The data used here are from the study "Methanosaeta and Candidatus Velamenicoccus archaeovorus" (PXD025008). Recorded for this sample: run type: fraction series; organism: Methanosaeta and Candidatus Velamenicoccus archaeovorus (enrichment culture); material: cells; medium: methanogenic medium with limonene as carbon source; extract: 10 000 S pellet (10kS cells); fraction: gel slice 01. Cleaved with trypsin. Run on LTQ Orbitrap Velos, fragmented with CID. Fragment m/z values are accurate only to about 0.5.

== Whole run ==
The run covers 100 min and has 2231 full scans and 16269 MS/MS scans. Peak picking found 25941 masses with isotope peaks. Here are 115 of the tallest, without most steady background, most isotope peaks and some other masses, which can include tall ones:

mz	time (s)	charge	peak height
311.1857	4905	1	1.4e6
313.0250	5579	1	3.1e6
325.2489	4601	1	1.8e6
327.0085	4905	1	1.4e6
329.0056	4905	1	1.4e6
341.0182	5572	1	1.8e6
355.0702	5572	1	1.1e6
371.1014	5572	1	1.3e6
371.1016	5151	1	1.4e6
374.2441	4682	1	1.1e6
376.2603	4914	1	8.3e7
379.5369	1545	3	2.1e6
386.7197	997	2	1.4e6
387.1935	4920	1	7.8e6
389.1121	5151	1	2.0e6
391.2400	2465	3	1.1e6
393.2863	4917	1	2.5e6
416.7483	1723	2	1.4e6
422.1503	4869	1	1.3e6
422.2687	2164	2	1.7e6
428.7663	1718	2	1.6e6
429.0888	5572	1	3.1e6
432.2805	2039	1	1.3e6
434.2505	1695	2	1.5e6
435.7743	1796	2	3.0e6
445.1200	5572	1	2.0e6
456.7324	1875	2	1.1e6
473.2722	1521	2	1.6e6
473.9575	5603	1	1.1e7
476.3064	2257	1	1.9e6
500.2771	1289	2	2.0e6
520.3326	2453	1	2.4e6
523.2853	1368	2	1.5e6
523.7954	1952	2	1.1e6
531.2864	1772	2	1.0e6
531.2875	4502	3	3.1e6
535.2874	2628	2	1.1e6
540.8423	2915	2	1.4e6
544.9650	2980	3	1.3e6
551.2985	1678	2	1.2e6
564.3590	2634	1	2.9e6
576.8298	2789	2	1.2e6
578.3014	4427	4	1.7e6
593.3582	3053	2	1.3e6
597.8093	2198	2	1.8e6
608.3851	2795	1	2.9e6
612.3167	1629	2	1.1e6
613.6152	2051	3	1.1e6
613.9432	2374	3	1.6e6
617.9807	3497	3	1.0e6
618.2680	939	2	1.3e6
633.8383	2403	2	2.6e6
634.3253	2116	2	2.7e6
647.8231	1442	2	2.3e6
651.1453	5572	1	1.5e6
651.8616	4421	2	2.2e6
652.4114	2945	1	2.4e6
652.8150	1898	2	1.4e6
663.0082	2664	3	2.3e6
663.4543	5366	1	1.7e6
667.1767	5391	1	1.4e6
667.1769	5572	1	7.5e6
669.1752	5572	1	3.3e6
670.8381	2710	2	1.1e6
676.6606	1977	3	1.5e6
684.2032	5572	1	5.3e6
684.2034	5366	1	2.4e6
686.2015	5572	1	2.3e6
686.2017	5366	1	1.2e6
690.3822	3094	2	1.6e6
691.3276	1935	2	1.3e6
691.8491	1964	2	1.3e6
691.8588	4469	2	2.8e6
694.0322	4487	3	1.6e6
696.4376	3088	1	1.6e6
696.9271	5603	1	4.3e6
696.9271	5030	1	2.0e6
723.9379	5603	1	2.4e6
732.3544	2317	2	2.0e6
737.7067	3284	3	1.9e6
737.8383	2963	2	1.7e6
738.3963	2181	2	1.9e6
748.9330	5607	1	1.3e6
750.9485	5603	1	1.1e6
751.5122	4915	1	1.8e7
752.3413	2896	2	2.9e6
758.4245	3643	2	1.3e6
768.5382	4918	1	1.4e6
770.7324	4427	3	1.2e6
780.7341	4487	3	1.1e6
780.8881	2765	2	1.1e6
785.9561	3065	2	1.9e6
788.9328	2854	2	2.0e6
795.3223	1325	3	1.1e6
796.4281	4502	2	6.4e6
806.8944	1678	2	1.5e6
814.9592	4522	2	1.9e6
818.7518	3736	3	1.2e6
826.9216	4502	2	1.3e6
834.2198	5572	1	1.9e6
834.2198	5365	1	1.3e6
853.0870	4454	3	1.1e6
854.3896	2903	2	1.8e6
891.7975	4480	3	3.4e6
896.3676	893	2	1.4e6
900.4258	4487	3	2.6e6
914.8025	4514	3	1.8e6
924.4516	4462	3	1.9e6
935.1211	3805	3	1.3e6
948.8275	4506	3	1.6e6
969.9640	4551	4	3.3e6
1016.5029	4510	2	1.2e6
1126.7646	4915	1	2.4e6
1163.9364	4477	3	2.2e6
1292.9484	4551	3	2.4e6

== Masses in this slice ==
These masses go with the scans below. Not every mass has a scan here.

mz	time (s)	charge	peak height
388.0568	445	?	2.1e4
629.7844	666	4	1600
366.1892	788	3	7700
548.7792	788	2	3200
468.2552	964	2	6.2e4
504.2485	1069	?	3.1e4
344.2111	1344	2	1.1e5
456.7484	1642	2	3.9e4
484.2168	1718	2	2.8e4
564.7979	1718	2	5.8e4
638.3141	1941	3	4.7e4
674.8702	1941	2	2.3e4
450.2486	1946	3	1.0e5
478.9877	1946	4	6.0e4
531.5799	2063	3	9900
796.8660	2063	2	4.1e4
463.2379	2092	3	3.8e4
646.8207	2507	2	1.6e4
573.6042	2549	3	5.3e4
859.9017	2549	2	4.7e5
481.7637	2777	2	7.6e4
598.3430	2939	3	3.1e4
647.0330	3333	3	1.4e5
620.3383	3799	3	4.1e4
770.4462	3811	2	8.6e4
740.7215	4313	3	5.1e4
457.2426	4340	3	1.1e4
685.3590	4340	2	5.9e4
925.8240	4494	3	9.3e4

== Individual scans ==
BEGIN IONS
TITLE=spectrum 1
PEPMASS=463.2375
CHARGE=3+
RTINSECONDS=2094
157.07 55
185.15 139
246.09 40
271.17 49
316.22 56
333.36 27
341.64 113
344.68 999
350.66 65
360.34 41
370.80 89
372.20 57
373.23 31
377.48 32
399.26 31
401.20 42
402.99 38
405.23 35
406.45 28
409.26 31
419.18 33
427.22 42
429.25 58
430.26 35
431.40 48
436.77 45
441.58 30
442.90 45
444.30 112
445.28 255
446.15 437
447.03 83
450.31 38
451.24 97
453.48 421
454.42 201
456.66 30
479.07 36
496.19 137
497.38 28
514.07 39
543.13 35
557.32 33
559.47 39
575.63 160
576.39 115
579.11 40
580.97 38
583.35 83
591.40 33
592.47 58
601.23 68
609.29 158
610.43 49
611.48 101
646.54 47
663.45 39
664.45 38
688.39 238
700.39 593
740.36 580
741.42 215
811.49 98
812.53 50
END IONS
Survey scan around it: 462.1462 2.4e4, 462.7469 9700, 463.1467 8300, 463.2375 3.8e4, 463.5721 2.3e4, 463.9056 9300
Fragment ions: 246.09 y_2, 341.64 b_6-18(2+), 344.68 y_6(2+), 399.26 b_7(2+), 496.19 b_4-18, 497.38 b_4-18 M+1, 583.35 b_5-18, 591.40 y_5, 601.23 b_5, 688.39 y_6, 700.39 b_6
Match: RIDESVPMVDAR
Conf.: good, 90%

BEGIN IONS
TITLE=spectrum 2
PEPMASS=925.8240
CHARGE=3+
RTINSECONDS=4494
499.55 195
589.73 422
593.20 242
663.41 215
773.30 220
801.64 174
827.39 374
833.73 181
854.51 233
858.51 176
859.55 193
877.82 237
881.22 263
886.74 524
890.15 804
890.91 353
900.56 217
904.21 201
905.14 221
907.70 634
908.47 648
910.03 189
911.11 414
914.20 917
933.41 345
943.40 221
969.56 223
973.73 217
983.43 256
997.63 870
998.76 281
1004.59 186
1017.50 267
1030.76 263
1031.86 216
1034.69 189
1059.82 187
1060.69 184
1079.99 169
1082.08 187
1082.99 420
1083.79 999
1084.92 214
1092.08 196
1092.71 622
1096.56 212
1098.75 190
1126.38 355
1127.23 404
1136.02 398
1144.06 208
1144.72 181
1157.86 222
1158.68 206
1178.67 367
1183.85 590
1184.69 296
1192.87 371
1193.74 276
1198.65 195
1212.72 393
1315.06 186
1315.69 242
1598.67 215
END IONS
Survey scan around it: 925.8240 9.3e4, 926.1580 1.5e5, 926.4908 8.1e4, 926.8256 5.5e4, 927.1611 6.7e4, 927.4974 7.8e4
Fragment ions: 499.55 y_10(2+), 593.20 b_5, 881.22 b_16-18(2+), 886.74 y_17(2+), 890.15 b_16(2+), 900.56 y_9, 943.40 y_18(2+), 997.63 y_10, 998.76 y_10 M+1, 1004.59 b_9, 1034.69 y_20-18(2+), 1092.08 y_21(2+), 1098.75 y_11, 1136.02 y_22(2+), 1144.06 b_21(2+), 1192.87 y_23(2+), 1212.72 y_12, 1315.06 b_25(2+), 1315.69 b_12
Match: DYINSPSLNPLTTFNTPGQLLVSGVK
Conf.: good, 90%

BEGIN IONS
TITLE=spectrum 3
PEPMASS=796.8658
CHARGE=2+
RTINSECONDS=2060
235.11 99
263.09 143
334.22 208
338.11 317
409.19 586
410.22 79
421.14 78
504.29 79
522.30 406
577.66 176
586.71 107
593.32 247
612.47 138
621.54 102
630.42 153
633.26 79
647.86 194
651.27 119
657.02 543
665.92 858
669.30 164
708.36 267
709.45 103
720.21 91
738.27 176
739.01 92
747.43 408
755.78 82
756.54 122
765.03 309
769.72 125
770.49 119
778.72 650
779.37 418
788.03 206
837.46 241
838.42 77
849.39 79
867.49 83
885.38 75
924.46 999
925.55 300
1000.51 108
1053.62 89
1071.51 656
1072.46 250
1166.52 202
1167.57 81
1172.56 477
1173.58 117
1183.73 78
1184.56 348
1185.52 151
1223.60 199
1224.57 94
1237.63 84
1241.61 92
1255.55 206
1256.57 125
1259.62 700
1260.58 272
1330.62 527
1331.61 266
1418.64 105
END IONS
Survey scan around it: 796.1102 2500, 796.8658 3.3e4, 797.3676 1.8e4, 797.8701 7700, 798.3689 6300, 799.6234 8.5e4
Fragment ions: 235.11 a_2, 263.09 b_2, 334.22 b_3, 338.11 y_2, 409.19 y_3, 410.22 y_3 M+1, 421.14 b_4, 522.30 y_4 or b_5, 586.71 y_10(2+), 593.32 y_5, 630.42 y_11(2+), 651.27 b_6-18, 657.02 y_12-18(2+), 665.92 y_12(2+), 669.30 b_6, 708.36 y_6, 709.45 y_6 M+1, 738.27 b_7-18 or y_13-18(2+), 747.43 y_13(2+), 788.03 p-18(2+), 837.46 y_7, 838.42 y_7 M+1, 885.38 b_8, 924.46 y_8, 925.55 y_8 M+1, 1000.51 b_9, 1071.51 y_9, 1072.46 y_9 M+1, 1166.52 b_11-18, 1167.57 b_11-18 M+1, 1172.56 y_10, 1173.58 y_10 M+1, 1184.56 b_11, 1185.52 b_11 M+1, 1237.63 b_12-18, 1241.61 y_11-18, 1255.55 b_12, 1256.57 b_12 M+1, 1259.62 y_11, 1260.58 y_11 M+1, 1330.62 y_12, 1331.61 y_12 M+1, 1418.64 b_13
Match: VYASTM(+15.99)SEDALAYR
Conf.: firm, 99%

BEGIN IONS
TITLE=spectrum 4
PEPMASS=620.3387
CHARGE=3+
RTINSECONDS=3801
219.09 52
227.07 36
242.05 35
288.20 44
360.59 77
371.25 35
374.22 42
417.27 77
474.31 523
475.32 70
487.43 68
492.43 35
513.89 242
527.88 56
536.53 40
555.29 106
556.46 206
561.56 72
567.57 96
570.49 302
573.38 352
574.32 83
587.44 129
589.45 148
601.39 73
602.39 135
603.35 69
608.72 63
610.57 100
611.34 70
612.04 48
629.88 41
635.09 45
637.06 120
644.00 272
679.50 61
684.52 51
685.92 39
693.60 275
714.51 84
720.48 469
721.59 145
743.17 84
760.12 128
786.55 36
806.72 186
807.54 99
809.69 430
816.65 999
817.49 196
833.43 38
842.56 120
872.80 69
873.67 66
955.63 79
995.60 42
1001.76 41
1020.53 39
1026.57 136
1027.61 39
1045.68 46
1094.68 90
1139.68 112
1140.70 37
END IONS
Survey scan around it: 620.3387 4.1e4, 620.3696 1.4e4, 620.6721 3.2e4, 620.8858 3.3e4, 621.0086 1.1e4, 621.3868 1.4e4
Fragment ions: 288.20 y_2, 417.27 y_3, 474.31 y_4, 475.32 y_4 M+1, 513.89 b_9(2+), 555.29 y_5-18, 570.49 b_10(2+), 573.38 y_5, 574.32 y_5 M+1, 610.57 b_5, 644.00 b_11(2+), 684.52 b_12-18(2+), 693.60 b_12(2+), 720.48 y_6, 721.59 y_6 M+1, 760.12 y_13(2+), 786.55 b_14(2+), 809.69 y_14(2+), 1026.57 b_9, 1027.61 b_9 M+1, 1139.68 b_10, 1140.70 b_10 M+1
Match: LQVLRDADDIFVGEIR
Conf.: firm, 99%

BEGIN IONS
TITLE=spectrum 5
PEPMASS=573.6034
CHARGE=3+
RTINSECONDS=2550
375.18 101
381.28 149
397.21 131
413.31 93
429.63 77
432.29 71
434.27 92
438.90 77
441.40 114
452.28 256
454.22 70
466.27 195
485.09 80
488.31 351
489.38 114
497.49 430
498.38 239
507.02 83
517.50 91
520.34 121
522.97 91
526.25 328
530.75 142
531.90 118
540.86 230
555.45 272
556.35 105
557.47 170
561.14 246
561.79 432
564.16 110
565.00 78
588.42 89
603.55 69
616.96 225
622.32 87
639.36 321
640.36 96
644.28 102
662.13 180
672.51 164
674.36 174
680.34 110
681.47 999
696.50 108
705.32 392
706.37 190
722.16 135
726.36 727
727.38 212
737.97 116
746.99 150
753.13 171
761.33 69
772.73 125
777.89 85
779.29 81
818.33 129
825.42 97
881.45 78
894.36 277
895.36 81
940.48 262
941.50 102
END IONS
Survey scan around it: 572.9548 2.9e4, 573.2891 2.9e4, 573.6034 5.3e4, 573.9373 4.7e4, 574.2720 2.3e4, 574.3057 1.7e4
Fragment ions: 397.21 y_3, 438.90 b_9-18(2+), 488.31 b_10-18(2+), 497.49 b_10(2+), 520.34 y_9(2+), 526.25 y_4, 540.86 b_11(2+), 561.79 y_10-18(2+), 622.32 y_5-17, 639.36 y_5, 640.36 y_5 M+1, 680.34 b_7, 705.32 b_14(2+), 726.36 y_6, 727.38 y_6 M+1, 761.33 b_8-18, 779.29 b_8, 825.42 y_7, 894.36 b_9, 895.36 b_9 M+1, 940.48 y_8, 941.50 y_8 M+1
Match: SSDTSTTVDVSLESYK
Conf.: firm, 99%

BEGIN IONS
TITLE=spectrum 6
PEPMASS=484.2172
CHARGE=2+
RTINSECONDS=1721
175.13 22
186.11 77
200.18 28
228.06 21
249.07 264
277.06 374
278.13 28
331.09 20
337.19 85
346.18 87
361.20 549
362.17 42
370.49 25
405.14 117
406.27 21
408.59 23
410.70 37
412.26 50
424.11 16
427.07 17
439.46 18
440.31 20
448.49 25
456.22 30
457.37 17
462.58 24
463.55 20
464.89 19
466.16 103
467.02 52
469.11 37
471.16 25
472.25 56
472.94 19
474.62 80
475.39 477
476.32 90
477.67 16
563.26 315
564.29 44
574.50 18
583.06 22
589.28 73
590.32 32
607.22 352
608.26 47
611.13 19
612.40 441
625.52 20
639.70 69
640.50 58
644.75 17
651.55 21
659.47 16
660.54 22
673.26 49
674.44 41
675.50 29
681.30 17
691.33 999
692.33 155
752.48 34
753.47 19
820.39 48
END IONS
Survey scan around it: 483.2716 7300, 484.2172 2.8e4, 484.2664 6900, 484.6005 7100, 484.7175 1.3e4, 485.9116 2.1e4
Fragment ions: 175.13 y_1, 249.07 a_2, 277.06 b_2, 337.19 y_5-18(2+), 346.18 y_5(2+), 361.20 y_2, 362.17 y_2 M+1, 405.14 b_3, 406.27 b_3 M+1, 410.70 y_6(2+), 475.39 p-18(2+), 563.26 y_4, 564.29 y_4 M+1, 589.28 b_5-18, 607.22 b_5, 608.26 b_5 M+1, 673.26 y_5-18, 691.33 y_5, 692.33 y_5 M+1, 820.39 y_6
Match: FEQSDWR
Conf.: firm, 99%

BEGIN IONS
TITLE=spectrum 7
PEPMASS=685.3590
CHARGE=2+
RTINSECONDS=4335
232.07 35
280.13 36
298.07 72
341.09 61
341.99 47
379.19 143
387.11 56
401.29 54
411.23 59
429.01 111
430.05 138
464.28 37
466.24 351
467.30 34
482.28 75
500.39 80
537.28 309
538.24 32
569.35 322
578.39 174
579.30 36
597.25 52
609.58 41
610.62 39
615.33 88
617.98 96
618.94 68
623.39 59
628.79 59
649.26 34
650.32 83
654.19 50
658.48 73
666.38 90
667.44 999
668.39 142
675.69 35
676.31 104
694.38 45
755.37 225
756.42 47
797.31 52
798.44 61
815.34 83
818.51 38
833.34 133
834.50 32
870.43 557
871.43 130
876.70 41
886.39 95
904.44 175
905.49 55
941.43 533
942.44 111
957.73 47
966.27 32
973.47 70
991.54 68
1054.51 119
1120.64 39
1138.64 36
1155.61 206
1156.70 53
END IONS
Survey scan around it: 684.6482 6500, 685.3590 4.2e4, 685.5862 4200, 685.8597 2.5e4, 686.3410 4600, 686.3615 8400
Fragment ions: 232.07 y_2, 298.07 b_3-18, 379.19 y_3, 401.29 a_4, 411.23 b_4-18, 466.24 y_4, 467.30 y_4 M+1, 482.28 b_5-18, 500.39 b_5, 537.28 y_5, 538.24 y_5 M+1, 569.35 y_11-18(2+), 578.39 y_11(2+), 597.25 b_6-18, 615.33 b_6, 628.79 y_12(2+), 666.38 y_6-18, 676.31 p-18(2+), 755.37 y_7, 756.42 y_7 M+1, 815.34 b_8-18, 833.34 b_8, 834.50 b_8 M+1, 870.43 y_8, 871.43 y_8 M+1, 886.39 b_9-18, 904.44 b_9, 905.49 b_9 M+1, 941.43 y_9, 942.44 y_9 M+1, 973.47 b_10-18, 991.54 b_10, 1054.51 y_10, 1120.64 b_11-18, 1155.61 y_11, 1156.70 y_11 M+1
Match: ITTLADAFASFGR
Conf.: firm, 99%

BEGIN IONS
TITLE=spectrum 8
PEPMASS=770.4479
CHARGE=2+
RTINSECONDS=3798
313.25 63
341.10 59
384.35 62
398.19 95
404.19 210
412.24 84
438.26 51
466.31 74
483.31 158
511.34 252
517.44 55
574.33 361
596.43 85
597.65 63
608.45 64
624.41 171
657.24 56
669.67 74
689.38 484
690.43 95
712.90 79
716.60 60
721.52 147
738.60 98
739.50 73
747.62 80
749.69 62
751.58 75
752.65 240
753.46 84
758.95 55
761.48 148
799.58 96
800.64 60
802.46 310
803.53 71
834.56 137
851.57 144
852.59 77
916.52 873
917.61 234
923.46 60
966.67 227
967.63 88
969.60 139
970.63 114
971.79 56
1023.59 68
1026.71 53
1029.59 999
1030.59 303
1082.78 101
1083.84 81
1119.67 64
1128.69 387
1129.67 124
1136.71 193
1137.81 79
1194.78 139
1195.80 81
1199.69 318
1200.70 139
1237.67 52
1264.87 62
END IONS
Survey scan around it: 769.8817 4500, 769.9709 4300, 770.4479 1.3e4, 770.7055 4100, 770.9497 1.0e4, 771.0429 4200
Fragment ions: 313.25 a_4, 341.10 b_4, 384.35 a_5, 404.19 y_3, 412.24 b_5, 483.31 a_6, 511.34 b_6, 517.44 y_4, 574.33 y_5, 596.43 a_7, 624.41 b_7, 689.38 y_6, 690.43 y_6 M+1, 721.52 b_8-17, 738.60 b_8, 761.48 p-18(2+), 802.46 y_7, 803.53 y_7 M+1, 834.56 b_9-17, 851.57 b_9, 852.59 b_9 M+1, 916.52 y_8, 917.61 y_8 M+1, 966.67 b_10, 967.63 b_10 M+1, 1023.59 b_11, 1029.59 y_9, 1030.59 y_9 M+1, 1119.67 b_12-17, 1128.69 y_10, 1129.67 y_10 M+1, 1136.71 b_12, 1137.81 b_12 M+1, 1199.69 y_11, 1200.70 y_11 M+1, 1264.87 b_13
Match: LGGIAVLNLDGIQTR
Conf.: firm, 99%

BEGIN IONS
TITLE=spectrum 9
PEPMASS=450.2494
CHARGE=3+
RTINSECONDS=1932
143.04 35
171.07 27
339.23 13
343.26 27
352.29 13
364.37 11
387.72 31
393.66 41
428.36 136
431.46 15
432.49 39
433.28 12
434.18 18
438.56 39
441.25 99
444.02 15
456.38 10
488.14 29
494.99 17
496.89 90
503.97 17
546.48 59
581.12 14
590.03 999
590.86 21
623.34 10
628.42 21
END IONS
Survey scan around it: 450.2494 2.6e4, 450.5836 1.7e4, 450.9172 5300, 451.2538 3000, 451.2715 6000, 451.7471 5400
Fragment ions: 143.04 a_2, 171.07 b_2, 343.26 y_3, 393.66 y_11(3+), 496.89 y_9(2+), 546.48 y_10(2+), 590.03 y_11(2+), 628.42 y_6
Match: GISVQHVGDLPAR
Conf.: firm, 99%

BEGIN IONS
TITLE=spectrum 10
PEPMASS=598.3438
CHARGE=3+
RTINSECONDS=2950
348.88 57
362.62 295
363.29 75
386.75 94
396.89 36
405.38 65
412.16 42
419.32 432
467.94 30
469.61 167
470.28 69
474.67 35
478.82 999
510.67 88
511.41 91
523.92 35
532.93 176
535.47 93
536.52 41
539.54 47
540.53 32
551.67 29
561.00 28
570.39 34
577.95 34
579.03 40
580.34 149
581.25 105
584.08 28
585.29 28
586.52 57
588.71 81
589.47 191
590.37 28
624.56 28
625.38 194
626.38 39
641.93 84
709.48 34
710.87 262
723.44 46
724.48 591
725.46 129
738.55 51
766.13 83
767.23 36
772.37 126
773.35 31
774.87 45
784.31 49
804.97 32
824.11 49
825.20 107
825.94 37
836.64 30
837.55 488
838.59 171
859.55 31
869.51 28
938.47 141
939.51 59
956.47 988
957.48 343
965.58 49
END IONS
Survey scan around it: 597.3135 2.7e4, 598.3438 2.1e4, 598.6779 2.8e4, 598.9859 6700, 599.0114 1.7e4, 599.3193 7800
Fragment ions: 386.75 y_6(2+), 419.32 b_8(2+), 467.94 b_9(2+), 478.82 y_8(2+), 511.41 b_5, 535.47 y_9(2+), 624.56 b_12(2+), 625.38 b_6, 626.38 b_6 M+1, 641.93 y_11(2+), 724.48 b_7, 725.46 b_7 M+1, 772.37 y_6, 773.35 y_6 M+1, 837.55 b_8, 838.59 b_8 M+1, 859.55 y_7, 938.47 y_8-18, 939.51 y_8-18 M+1, 956.47 y_8, 957.48 y_8 M+1
Match: KIVAVNVLPSPEEIER
Conf.: firm, 99%

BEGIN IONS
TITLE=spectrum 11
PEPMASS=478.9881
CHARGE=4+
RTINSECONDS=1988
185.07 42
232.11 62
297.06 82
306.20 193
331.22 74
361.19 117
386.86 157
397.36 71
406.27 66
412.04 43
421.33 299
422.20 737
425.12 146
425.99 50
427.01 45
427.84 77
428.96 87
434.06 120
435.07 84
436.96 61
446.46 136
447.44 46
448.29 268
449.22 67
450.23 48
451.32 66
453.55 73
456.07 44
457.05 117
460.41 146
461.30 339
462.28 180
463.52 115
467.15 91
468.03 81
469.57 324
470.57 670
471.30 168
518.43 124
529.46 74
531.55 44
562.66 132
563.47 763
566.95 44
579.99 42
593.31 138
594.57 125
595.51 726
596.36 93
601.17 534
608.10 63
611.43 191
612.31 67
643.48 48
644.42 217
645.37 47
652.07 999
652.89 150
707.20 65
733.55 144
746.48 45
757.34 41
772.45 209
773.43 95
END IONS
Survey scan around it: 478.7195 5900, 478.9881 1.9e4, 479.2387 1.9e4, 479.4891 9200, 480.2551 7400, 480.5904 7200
Fragment ions: 306.20 y_5(2+), 361.19 y_3, 448.29 y_4, 449.22 y_4 M+1, 518.43 b_13(3+), 566.95 b_9(2+), 593.31 y_5-18, 595.51 b_10(2+), 611.43 y_5 or a_5, 652.07 b_11(2+), 733.55 b_12(2+)
Match: IPHQYHLNEGIYSGER
Conf.: firm, 98%

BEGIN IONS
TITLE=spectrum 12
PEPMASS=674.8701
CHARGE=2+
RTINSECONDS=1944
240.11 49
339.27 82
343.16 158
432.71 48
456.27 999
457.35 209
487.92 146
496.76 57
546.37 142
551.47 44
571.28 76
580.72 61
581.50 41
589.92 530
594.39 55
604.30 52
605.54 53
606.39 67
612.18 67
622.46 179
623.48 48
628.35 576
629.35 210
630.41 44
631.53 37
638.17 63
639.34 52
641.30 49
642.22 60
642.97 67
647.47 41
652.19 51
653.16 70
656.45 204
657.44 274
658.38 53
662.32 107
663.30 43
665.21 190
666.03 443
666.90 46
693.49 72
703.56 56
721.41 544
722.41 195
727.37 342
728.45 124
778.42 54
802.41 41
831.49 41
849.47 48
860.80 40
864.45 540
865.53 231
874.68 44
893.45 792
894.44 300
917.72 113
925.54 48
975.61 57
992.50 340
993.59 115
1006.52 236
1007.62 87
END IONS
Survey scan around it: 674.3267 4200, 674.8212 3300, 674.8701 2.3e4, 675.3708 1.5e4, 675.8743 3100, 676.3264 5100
Same neutral mass as scan 9, in a different charge state and at about the same time. Recurring here: scan 9's y_3, y_6, y_9(2+), y_10(2+) and y_11(2+).
Fragment ions: 240.11 b_3-18, 339.27 b_4-18, 343.16 y_3, 432.71 y_8(2+), 456.27 y_4, 457.35 y_4 M+1, 487.92 y_9-18(2+), 496.76 y_9(2+), 546.37 y_10(2+), 571.28 y_5, 589.92 y_11(2+), 604.30 b_6-18, 622.46 b_6, 623.48 b_6 M+1, 628.35 y_6, 629.35 y_6 M+1, 666.03 p-18(2+), 721.41 b_7, 722.41 b_7 M+1, 727.37 y_7, 728.45 y_7 M+1, 778.42 b_8, 864.45 y_8, 865.53 y_8 M+1, 893.45 b_9, 894.44 b_9 M+1, 992.50 y_9, 993.59 y_9 M+1, 1006.52 b_10, 1007.62 b_10 M+1
Match: GISVQHVGDLPAR
Conf.: firm, 99%

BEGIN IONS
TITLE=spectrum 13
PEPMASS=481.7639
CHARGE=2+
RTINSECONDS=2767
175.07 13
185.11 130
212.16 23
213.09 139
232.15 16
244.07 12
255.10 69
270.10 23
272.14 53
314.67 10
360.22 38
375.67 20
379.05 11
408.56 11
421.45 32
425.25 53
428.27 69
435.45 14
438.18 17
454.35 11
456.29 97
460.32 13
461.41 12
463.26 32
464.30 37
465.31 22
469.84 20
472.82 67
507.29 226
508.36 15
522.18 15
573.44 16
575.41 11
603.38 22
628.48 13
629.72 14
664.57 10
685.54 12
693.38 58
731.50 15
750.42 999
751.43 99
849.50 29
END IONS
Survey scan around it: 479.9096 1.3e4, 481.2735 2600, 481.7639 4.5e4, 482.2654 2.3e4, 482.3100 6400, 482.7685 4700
Fragment ions: 185.11 a_2, 213.09 b_2, 270.10 b_3, 360.22 y_3, 425.25 y_7(2+), 428.27 a_4, 456.29 b_4, 472.82 p-18(2+), 507.29 y_4, 508.36 y_4 M+1, 603.38 b_5, 693.38 y_5, 750.42 y_6, 751.43 y_6 M+1, 849.50 y_7
Match: IVGWFQGR
Conf.: firm, 99%

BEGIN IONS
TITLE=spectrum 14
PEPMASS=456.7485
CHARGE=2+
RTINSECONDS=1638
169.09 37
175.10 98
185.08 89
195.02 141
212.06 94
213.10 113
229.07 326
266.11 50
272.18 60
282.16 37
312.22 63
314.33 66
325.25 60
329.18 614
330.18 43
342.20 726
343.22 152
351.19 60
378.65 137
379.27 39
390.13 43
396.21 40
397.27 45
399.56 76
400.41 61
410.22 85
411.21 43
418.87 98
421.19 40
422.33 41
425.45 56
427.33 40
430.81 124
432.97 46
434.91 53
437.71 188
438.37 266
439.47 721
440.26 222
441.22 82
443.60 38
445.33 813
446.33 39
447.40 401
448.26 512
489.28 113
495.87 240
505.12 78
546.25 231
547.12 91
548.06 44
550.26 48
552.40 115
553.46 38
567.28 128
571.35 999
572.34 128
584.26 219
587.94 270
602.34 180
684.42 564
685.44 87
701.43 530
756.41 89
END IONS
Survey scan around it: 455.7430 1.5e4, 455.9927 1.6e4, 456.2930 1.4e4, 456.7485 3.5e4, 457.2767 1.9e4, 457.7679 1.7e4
Fragment ions: 175.10 y_1, 212.06 b_2-17, 229.07 b_2, 272.18 y_2, 312.22 y_3-17, 314.33 a_3, 325.25 b_3-17, 329.18 y_3, 342.20 b_3, 447.40 p-18(2+), 567.28 b_5-17, 571.35 y_5, 572.34 y_5 M+1, 584.26 b_5, 684.42 y_6, 685.44 y_6 M+1
Match: NNLLEGPR
Conf.: firm, 99%

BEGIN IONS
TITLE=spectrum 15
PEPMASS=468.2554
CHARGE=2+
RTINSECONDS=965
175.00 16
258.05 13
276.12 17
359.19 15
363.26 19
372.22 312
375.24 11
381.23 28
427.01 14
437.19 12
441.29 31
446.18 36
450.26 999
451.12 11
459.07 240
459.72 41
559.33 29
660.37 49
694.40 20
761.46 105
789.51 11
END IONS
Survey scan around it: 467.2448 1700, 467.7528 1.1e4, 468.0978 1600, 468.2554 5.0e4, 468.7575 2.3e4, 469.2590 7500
Fragment ions: 359.19 b_4-18, 372.22 y_7-18(2+), 375.24 y_3, 381.23 y_7(2+), 446.18 y_4, 459.07 p-18(2+), 559.33 y_5, 761.46 y_7
Match: SSTTLAVEK
Conf.: firm, 99%

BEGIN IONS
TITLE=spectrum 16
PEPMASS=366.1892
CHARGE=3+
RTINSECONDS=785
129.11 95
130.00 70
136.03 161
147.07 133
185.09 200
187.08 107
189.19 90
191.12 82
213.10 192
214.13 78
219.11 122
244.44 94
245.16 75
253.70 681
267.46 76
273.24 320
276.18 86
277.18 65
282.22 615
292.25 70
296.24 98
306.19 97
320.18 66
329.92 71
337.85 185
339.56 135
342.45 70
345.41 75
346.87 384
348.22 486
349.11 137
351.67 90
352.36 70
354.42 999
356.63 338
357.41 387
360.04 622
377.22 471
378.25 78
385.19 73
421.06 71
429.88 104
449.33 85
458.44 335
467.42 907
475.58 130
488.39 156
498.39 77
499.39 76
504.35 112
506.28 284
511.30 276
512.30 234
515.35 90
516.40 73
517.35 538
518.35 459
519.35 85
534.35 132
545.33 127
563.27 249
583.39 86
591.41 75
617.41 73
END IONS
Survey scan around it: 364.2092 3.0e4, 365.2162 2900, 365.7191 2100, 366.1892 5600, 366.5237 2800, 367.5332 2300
Fragment ions: 129.11 y_1-18, 136.03 immonium Y, 147.07 y_1, 253.70 y_4(2+), 276.18 y_2, 282.22 y_5(2+), 292.25 b_2, 296.24 b_5(2+), 377.22 y_3, 378.25 y_3 M+1, 467.42 y_8(2+), 506.28 y_4, 534.35 b_4, 563.27 y_5, 591.41 b_5
Match: YKELGETEK
Conf.: firm, 99%

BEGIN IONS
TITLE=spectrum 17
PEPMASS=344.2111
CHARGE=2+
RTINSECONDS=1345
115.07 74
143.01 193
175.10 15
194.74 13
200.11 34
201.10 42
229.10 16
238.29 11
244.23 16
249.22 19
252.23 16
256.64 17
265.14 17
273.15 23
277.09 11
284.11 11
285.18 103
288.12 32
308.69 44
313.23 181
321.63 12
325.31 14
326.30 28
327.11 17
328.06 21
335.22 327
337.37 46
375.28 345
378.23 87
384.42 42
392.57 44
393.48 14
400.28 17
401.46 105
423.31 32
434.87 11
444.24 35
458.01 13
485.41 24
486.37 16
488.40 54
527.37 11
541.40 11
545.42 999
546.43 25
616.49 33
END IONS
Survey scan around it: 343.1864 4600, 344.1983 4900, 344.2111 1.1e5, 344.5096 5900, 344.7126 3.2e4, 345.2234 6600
Fragment ions: 200.11 b_3, 285.18 a_4, 313.23 b_4, 335.22 p-18(2+), 375.28 y_3, 485.41 a_6, 488.40 y_4
Match: GAALISR
Conf.: speculative, 35%

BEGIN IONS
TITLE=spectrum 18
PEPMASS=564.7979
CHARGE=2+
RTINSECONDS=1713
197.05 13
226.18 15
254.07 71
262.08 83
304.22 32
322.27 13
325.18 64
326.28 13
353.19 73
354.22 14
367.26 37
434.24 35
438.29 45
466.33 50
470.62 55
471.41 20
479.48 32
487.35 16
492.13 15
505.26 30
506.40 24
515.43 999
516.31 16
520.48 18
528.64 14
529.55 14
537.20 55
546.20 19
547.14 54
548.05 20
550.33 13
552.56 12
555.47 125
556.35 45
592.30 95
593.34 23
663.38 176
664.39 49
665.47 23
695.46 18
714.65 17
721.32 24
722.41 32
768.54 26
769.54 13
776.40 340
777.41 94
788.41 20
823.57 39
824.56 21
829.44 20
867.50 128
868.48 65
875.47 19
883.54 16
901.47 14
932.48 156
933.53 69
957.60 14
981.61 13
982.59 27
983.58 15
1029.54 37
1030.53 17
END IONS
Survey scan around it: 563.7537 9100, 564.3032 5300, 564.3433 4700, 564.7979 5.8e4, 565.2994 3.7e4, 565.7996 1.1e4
Fragment ions: 254.07 b_3, 262.08 y_2, 325.18 a_4, 353.19 b_4, 354.22 b_4 M+1, 434.24 y_4, 466.33 b_5, 505.26 y_5, 515.43 y_11(2+), 555.47 p-18(2+), 592.30 y_6, 593.34 y_6 M+1, 663.38 y_7, 664.39 y_7 M+1, 695.46 b_8, 776.40 y_8, 777.41 y_8 M+1, 867.50 b_10, 868.48 b_10 M+1, 932.48 y_10, 933.53 y_10 M+1, 982.59 b_11, 983.58 b_11 M+1, 1029.54 y_11, 1030.53 y_11 M+1
Match: VPGVLASAGDDK
Conf.: firm, 99%

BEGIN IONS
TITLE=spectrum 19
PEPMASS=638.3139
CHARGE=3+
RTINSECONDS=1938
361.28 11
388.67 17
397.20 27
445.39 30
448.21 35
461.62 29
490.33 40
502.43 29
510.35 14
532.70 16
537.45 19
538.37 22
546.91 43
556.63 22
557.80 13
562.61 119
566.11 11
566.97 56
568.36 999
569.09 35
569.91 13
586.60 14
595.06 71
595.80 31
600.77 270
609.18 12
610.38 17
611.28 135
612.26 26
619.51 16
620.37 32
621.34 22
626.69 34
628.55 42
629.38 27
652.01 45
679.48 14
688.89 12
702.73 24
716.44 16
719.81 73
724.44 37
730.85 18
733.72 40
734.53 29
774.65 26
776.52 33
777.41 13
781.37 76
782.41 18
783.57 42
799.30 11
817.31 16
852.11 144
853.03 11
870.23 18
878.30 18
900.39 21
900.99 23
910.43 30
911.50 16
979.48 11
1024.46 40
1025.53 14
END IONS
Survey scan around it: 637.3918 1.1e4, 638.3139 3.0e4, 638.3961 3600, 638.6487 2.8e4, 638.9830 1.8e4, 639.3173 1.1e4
The same neutral mass as scan 11, at another charge. Recurring here: that scan's b_9(2+), b_11(2+) and y_4.
Fragment ions: 448.21 y_4, 502.43 b_8(2+), 562.61 y_14-18(3+) or y_14-17(3+), 566.97 b_9(2+), 568.36 y_14(3+), 600.77 y_15(3+), 611.28 y_5, 612.26 y_5 M+1, 652.01 b_11(2+), 776.52 b_6, 777.41 b_6 M+1, 781.37 y_7, 782.41 y_7 M+1, 783.57 y_13(2+), 852.11 y_14(2+), 900.39 y_15(2+), 910.43 y_8, 911.50 y_8 M+1, 1024.46 y_9, 1025.53 y_9 M+1
Match: IPHQYHLNEGIYSGER
Conf.: firm, 99%

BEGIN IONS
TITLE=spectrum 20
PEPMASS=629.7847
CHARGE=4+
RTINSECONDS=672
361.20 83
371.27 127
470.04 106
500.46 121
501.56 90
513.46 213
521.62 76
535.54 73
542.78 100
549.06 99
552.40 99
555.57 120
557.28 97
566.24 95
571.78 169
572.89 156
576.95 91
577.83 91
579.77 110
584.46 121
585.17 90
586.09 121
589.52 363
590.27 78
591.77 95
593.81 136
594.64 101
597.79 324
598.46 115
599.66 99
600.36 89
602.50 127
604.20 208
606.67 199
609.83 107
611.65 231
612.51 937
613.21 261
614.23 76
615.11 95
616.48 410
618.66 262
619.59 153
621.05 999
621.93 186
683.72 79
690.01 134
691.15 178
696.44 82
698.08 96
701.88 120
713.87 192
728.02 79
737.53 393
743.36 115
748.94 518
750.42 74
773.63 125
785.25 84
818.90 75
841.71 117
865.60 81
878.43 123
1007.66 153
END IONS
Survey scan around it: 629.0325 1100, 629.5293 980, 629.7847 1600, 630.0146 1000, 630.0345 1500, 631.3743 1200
Fragment ions: nothing assigned
Match: unidentified

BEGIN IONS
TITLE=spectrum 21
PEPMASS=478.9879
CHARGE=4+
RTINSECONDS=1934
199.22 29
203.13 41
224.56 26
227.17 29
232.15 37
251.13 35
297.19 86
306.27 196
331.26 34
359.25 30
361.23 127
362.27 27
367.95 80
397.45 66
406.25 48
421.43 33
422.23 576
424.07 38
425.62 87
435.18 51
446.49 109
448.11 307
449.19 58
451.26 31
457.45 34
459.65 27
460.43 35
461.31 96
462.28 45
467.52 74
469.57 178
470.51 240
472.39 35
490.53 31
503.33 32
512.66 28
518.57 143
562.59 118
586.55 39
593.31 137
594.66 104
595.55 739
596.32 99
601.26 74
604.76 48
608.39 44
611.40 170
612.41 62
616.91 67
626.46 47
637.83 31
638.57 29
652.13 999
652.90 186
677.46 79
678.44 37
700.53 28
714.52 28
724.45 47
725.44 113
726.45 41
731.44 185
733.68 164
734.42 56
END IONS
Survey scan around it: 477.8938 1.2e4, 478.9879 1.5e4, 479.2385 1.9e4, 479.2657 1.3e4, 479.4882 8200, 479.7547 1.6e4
The same precursor as scan 11. The peaks in common include that scan's b_10(2+), b_11(2+), b_12(2+), b_13(3+), y_3, y_4 and y_5(2+).
Fragment ions: 306.27 y_5(2+), 361.23 y_3, 362.27 y_3 M+1, 425.62 y_11(3+), 448.11 y_4, 449.19 y_4 M+1, 518.57 b_13(3+), 593.31 y_5-18, 595.55 b_10(2+), 611.40 y_5, 612.41 y_5 M+1, 652.13 b_11(2+), 733.68 b_12(2+)
Match: IPHQYHLNEGIYSGER
Conf.: good, 90%

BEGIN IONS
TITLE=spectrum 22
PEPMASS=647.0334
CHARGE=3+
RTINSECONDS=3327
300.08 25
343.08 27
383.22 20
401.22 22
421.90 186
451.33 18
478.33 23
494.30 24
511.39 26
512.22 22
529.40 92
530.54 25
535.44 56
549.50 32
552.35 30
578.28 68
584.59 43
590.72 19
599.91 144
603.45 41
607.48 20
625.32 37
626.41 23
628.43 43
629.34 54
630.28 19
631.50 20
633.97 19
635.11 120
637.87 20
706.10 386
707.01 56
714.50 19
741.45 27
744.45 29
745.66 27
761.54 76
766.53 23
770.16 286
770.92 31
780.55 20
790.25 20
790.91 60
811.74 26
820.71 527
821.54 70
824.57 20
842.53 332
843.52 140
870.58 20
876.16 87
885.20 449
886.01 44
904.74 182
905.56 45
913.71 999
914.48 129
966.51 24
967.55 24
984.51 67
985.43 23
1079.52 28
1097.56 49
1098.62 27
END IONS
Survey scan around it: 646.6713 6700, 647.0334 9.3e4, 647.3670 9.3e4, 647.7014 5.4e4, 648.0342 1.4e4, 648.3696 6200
Fragment ions: 300.08 b_3, 401.22 b_4, 421.90 y_7(2+), 478.33 y_8(2+), 529.40 y_4, 530.54 y_4 M+1, 535.44 y_9(2+), 599.91 y_10(2+), 625.32 b_6-17, 706.10 y_12(2+) or b_13(2+), 741.45 b_7, 770.16 y_13(2+), 820.71 y_14(2+), 824.57 y_7-18, 842.53 y_7, 843.52 y_7 M+1, 870.58 b_8, 876.16 y_15-18(2+), 885.20 y_15(2+), 904.74 y_16-18(2+), 913.71 y_16(2+), 966.51 b_9-18, 984.51 b_9, 985.43 b_9 M+1, 1097.56 b_10, 1098.62 b_10 M+1
Match: IGETQIVENIPTDIIRK
Conf.: firm, 99%

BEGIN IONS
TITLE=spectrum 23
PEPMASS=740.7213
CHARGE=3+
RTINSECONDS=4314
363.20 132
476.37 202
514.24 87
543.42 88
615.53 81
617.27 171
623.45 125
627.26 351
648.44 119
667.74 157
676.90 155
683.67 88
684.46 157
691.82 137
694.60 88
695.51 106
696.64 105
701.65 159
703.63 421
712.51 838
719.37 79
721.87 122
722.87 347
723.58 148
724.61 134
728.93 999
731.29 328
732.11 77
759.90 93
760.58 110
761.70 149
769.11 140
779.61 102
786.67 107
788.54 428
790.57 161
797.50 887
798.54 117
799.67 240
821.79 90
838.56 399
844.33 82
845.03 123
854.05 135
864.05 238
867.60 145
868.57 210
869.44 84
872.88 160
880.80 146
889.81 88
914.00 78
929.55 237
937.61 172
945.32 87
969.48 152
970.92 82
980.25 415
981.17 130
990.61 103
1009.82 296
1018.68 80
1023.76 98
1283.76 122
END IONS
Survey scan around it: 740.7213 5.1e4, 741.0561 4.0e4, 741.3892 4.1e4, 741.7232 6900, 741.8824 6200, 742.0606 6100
Fragment ions: 363.20 y_3, 476.37 y_4, 623.45 y_5, 627.26 b_6, 676.90 y_12(2+), 684.46 b_7, 703.63 y_13-18(2+), 712.51 y_13(2+), 769.11 y_14(2+), 788.54 y_15-18(2+), 790.57 b_16-18(2+), 797.50 b_8 or y_15(2+), 799.67 b_16(2+), 838.56 y_7, 854.05 y_16(2+), 864.05 b_17-18(2+), 868.57 b_9, 869.44 b_9 M+1, 889.81 y_17(2+), 929.55 b_18(2+), 937.61 y_8, 980.25 b_19(2+), 1018.68 y_19(2+), 1023.76 b_20(2+), 1283.76 b_13
Match: IAEEALGLATGQEVNTFLTSR
Conf.: firm, 99%

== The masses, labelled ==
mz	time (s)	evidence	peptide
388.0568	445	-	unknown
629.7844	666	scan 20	unknown
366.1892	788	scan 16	YKELGETEK
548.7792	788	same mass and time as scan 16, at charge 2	YKELGETEK
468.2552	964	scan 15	SSTTLAVEK
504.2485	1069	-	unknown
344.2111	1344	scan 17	GAALISR (only a guess)
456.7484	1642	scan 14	NNLLEGPR
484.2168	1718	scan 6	FEQSDWR
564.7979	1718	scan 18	VPGVLASAGDDK
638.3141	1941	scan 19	IPHQYHLNEGIYSGER
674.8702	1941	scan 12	GISVQHVGDLPAR
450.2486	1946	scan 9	GISVQHVGDLPAR
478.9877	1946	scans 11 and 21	IPHQYHLNEGIYSGER
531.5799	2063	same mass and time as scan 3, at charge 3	VYASTM(+15.99)SEDALAYR
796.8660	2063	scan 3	VYASTM(+15.99)SEDALAYR
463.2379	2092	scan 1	RIDESVPMVDAR
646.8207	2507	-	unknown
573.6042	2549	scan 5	SSDTSTTVDVSLESYK
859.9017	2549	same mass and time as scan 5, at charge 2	SSDTSTTVDVSLESYK
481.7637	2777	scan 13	IVGWFQGR
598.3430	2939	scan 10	KIVAVNVLPSPEEIER
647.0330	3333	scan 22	IGETQIVENIPTDIIRK
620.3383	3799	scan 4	LQVLRDADDIFVGEIR
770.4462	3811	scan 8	LGGIAVLNLDGIQTR
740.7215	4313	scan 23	IAEEALGLATGQEVNTFLTSR
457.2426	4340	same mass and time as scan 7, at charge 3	ITTLADAFASFGR
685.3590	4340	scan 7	ITTLADAFASFGR
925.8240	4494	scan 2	DYINSPSLNPLTTFNTPGQLLVSGVK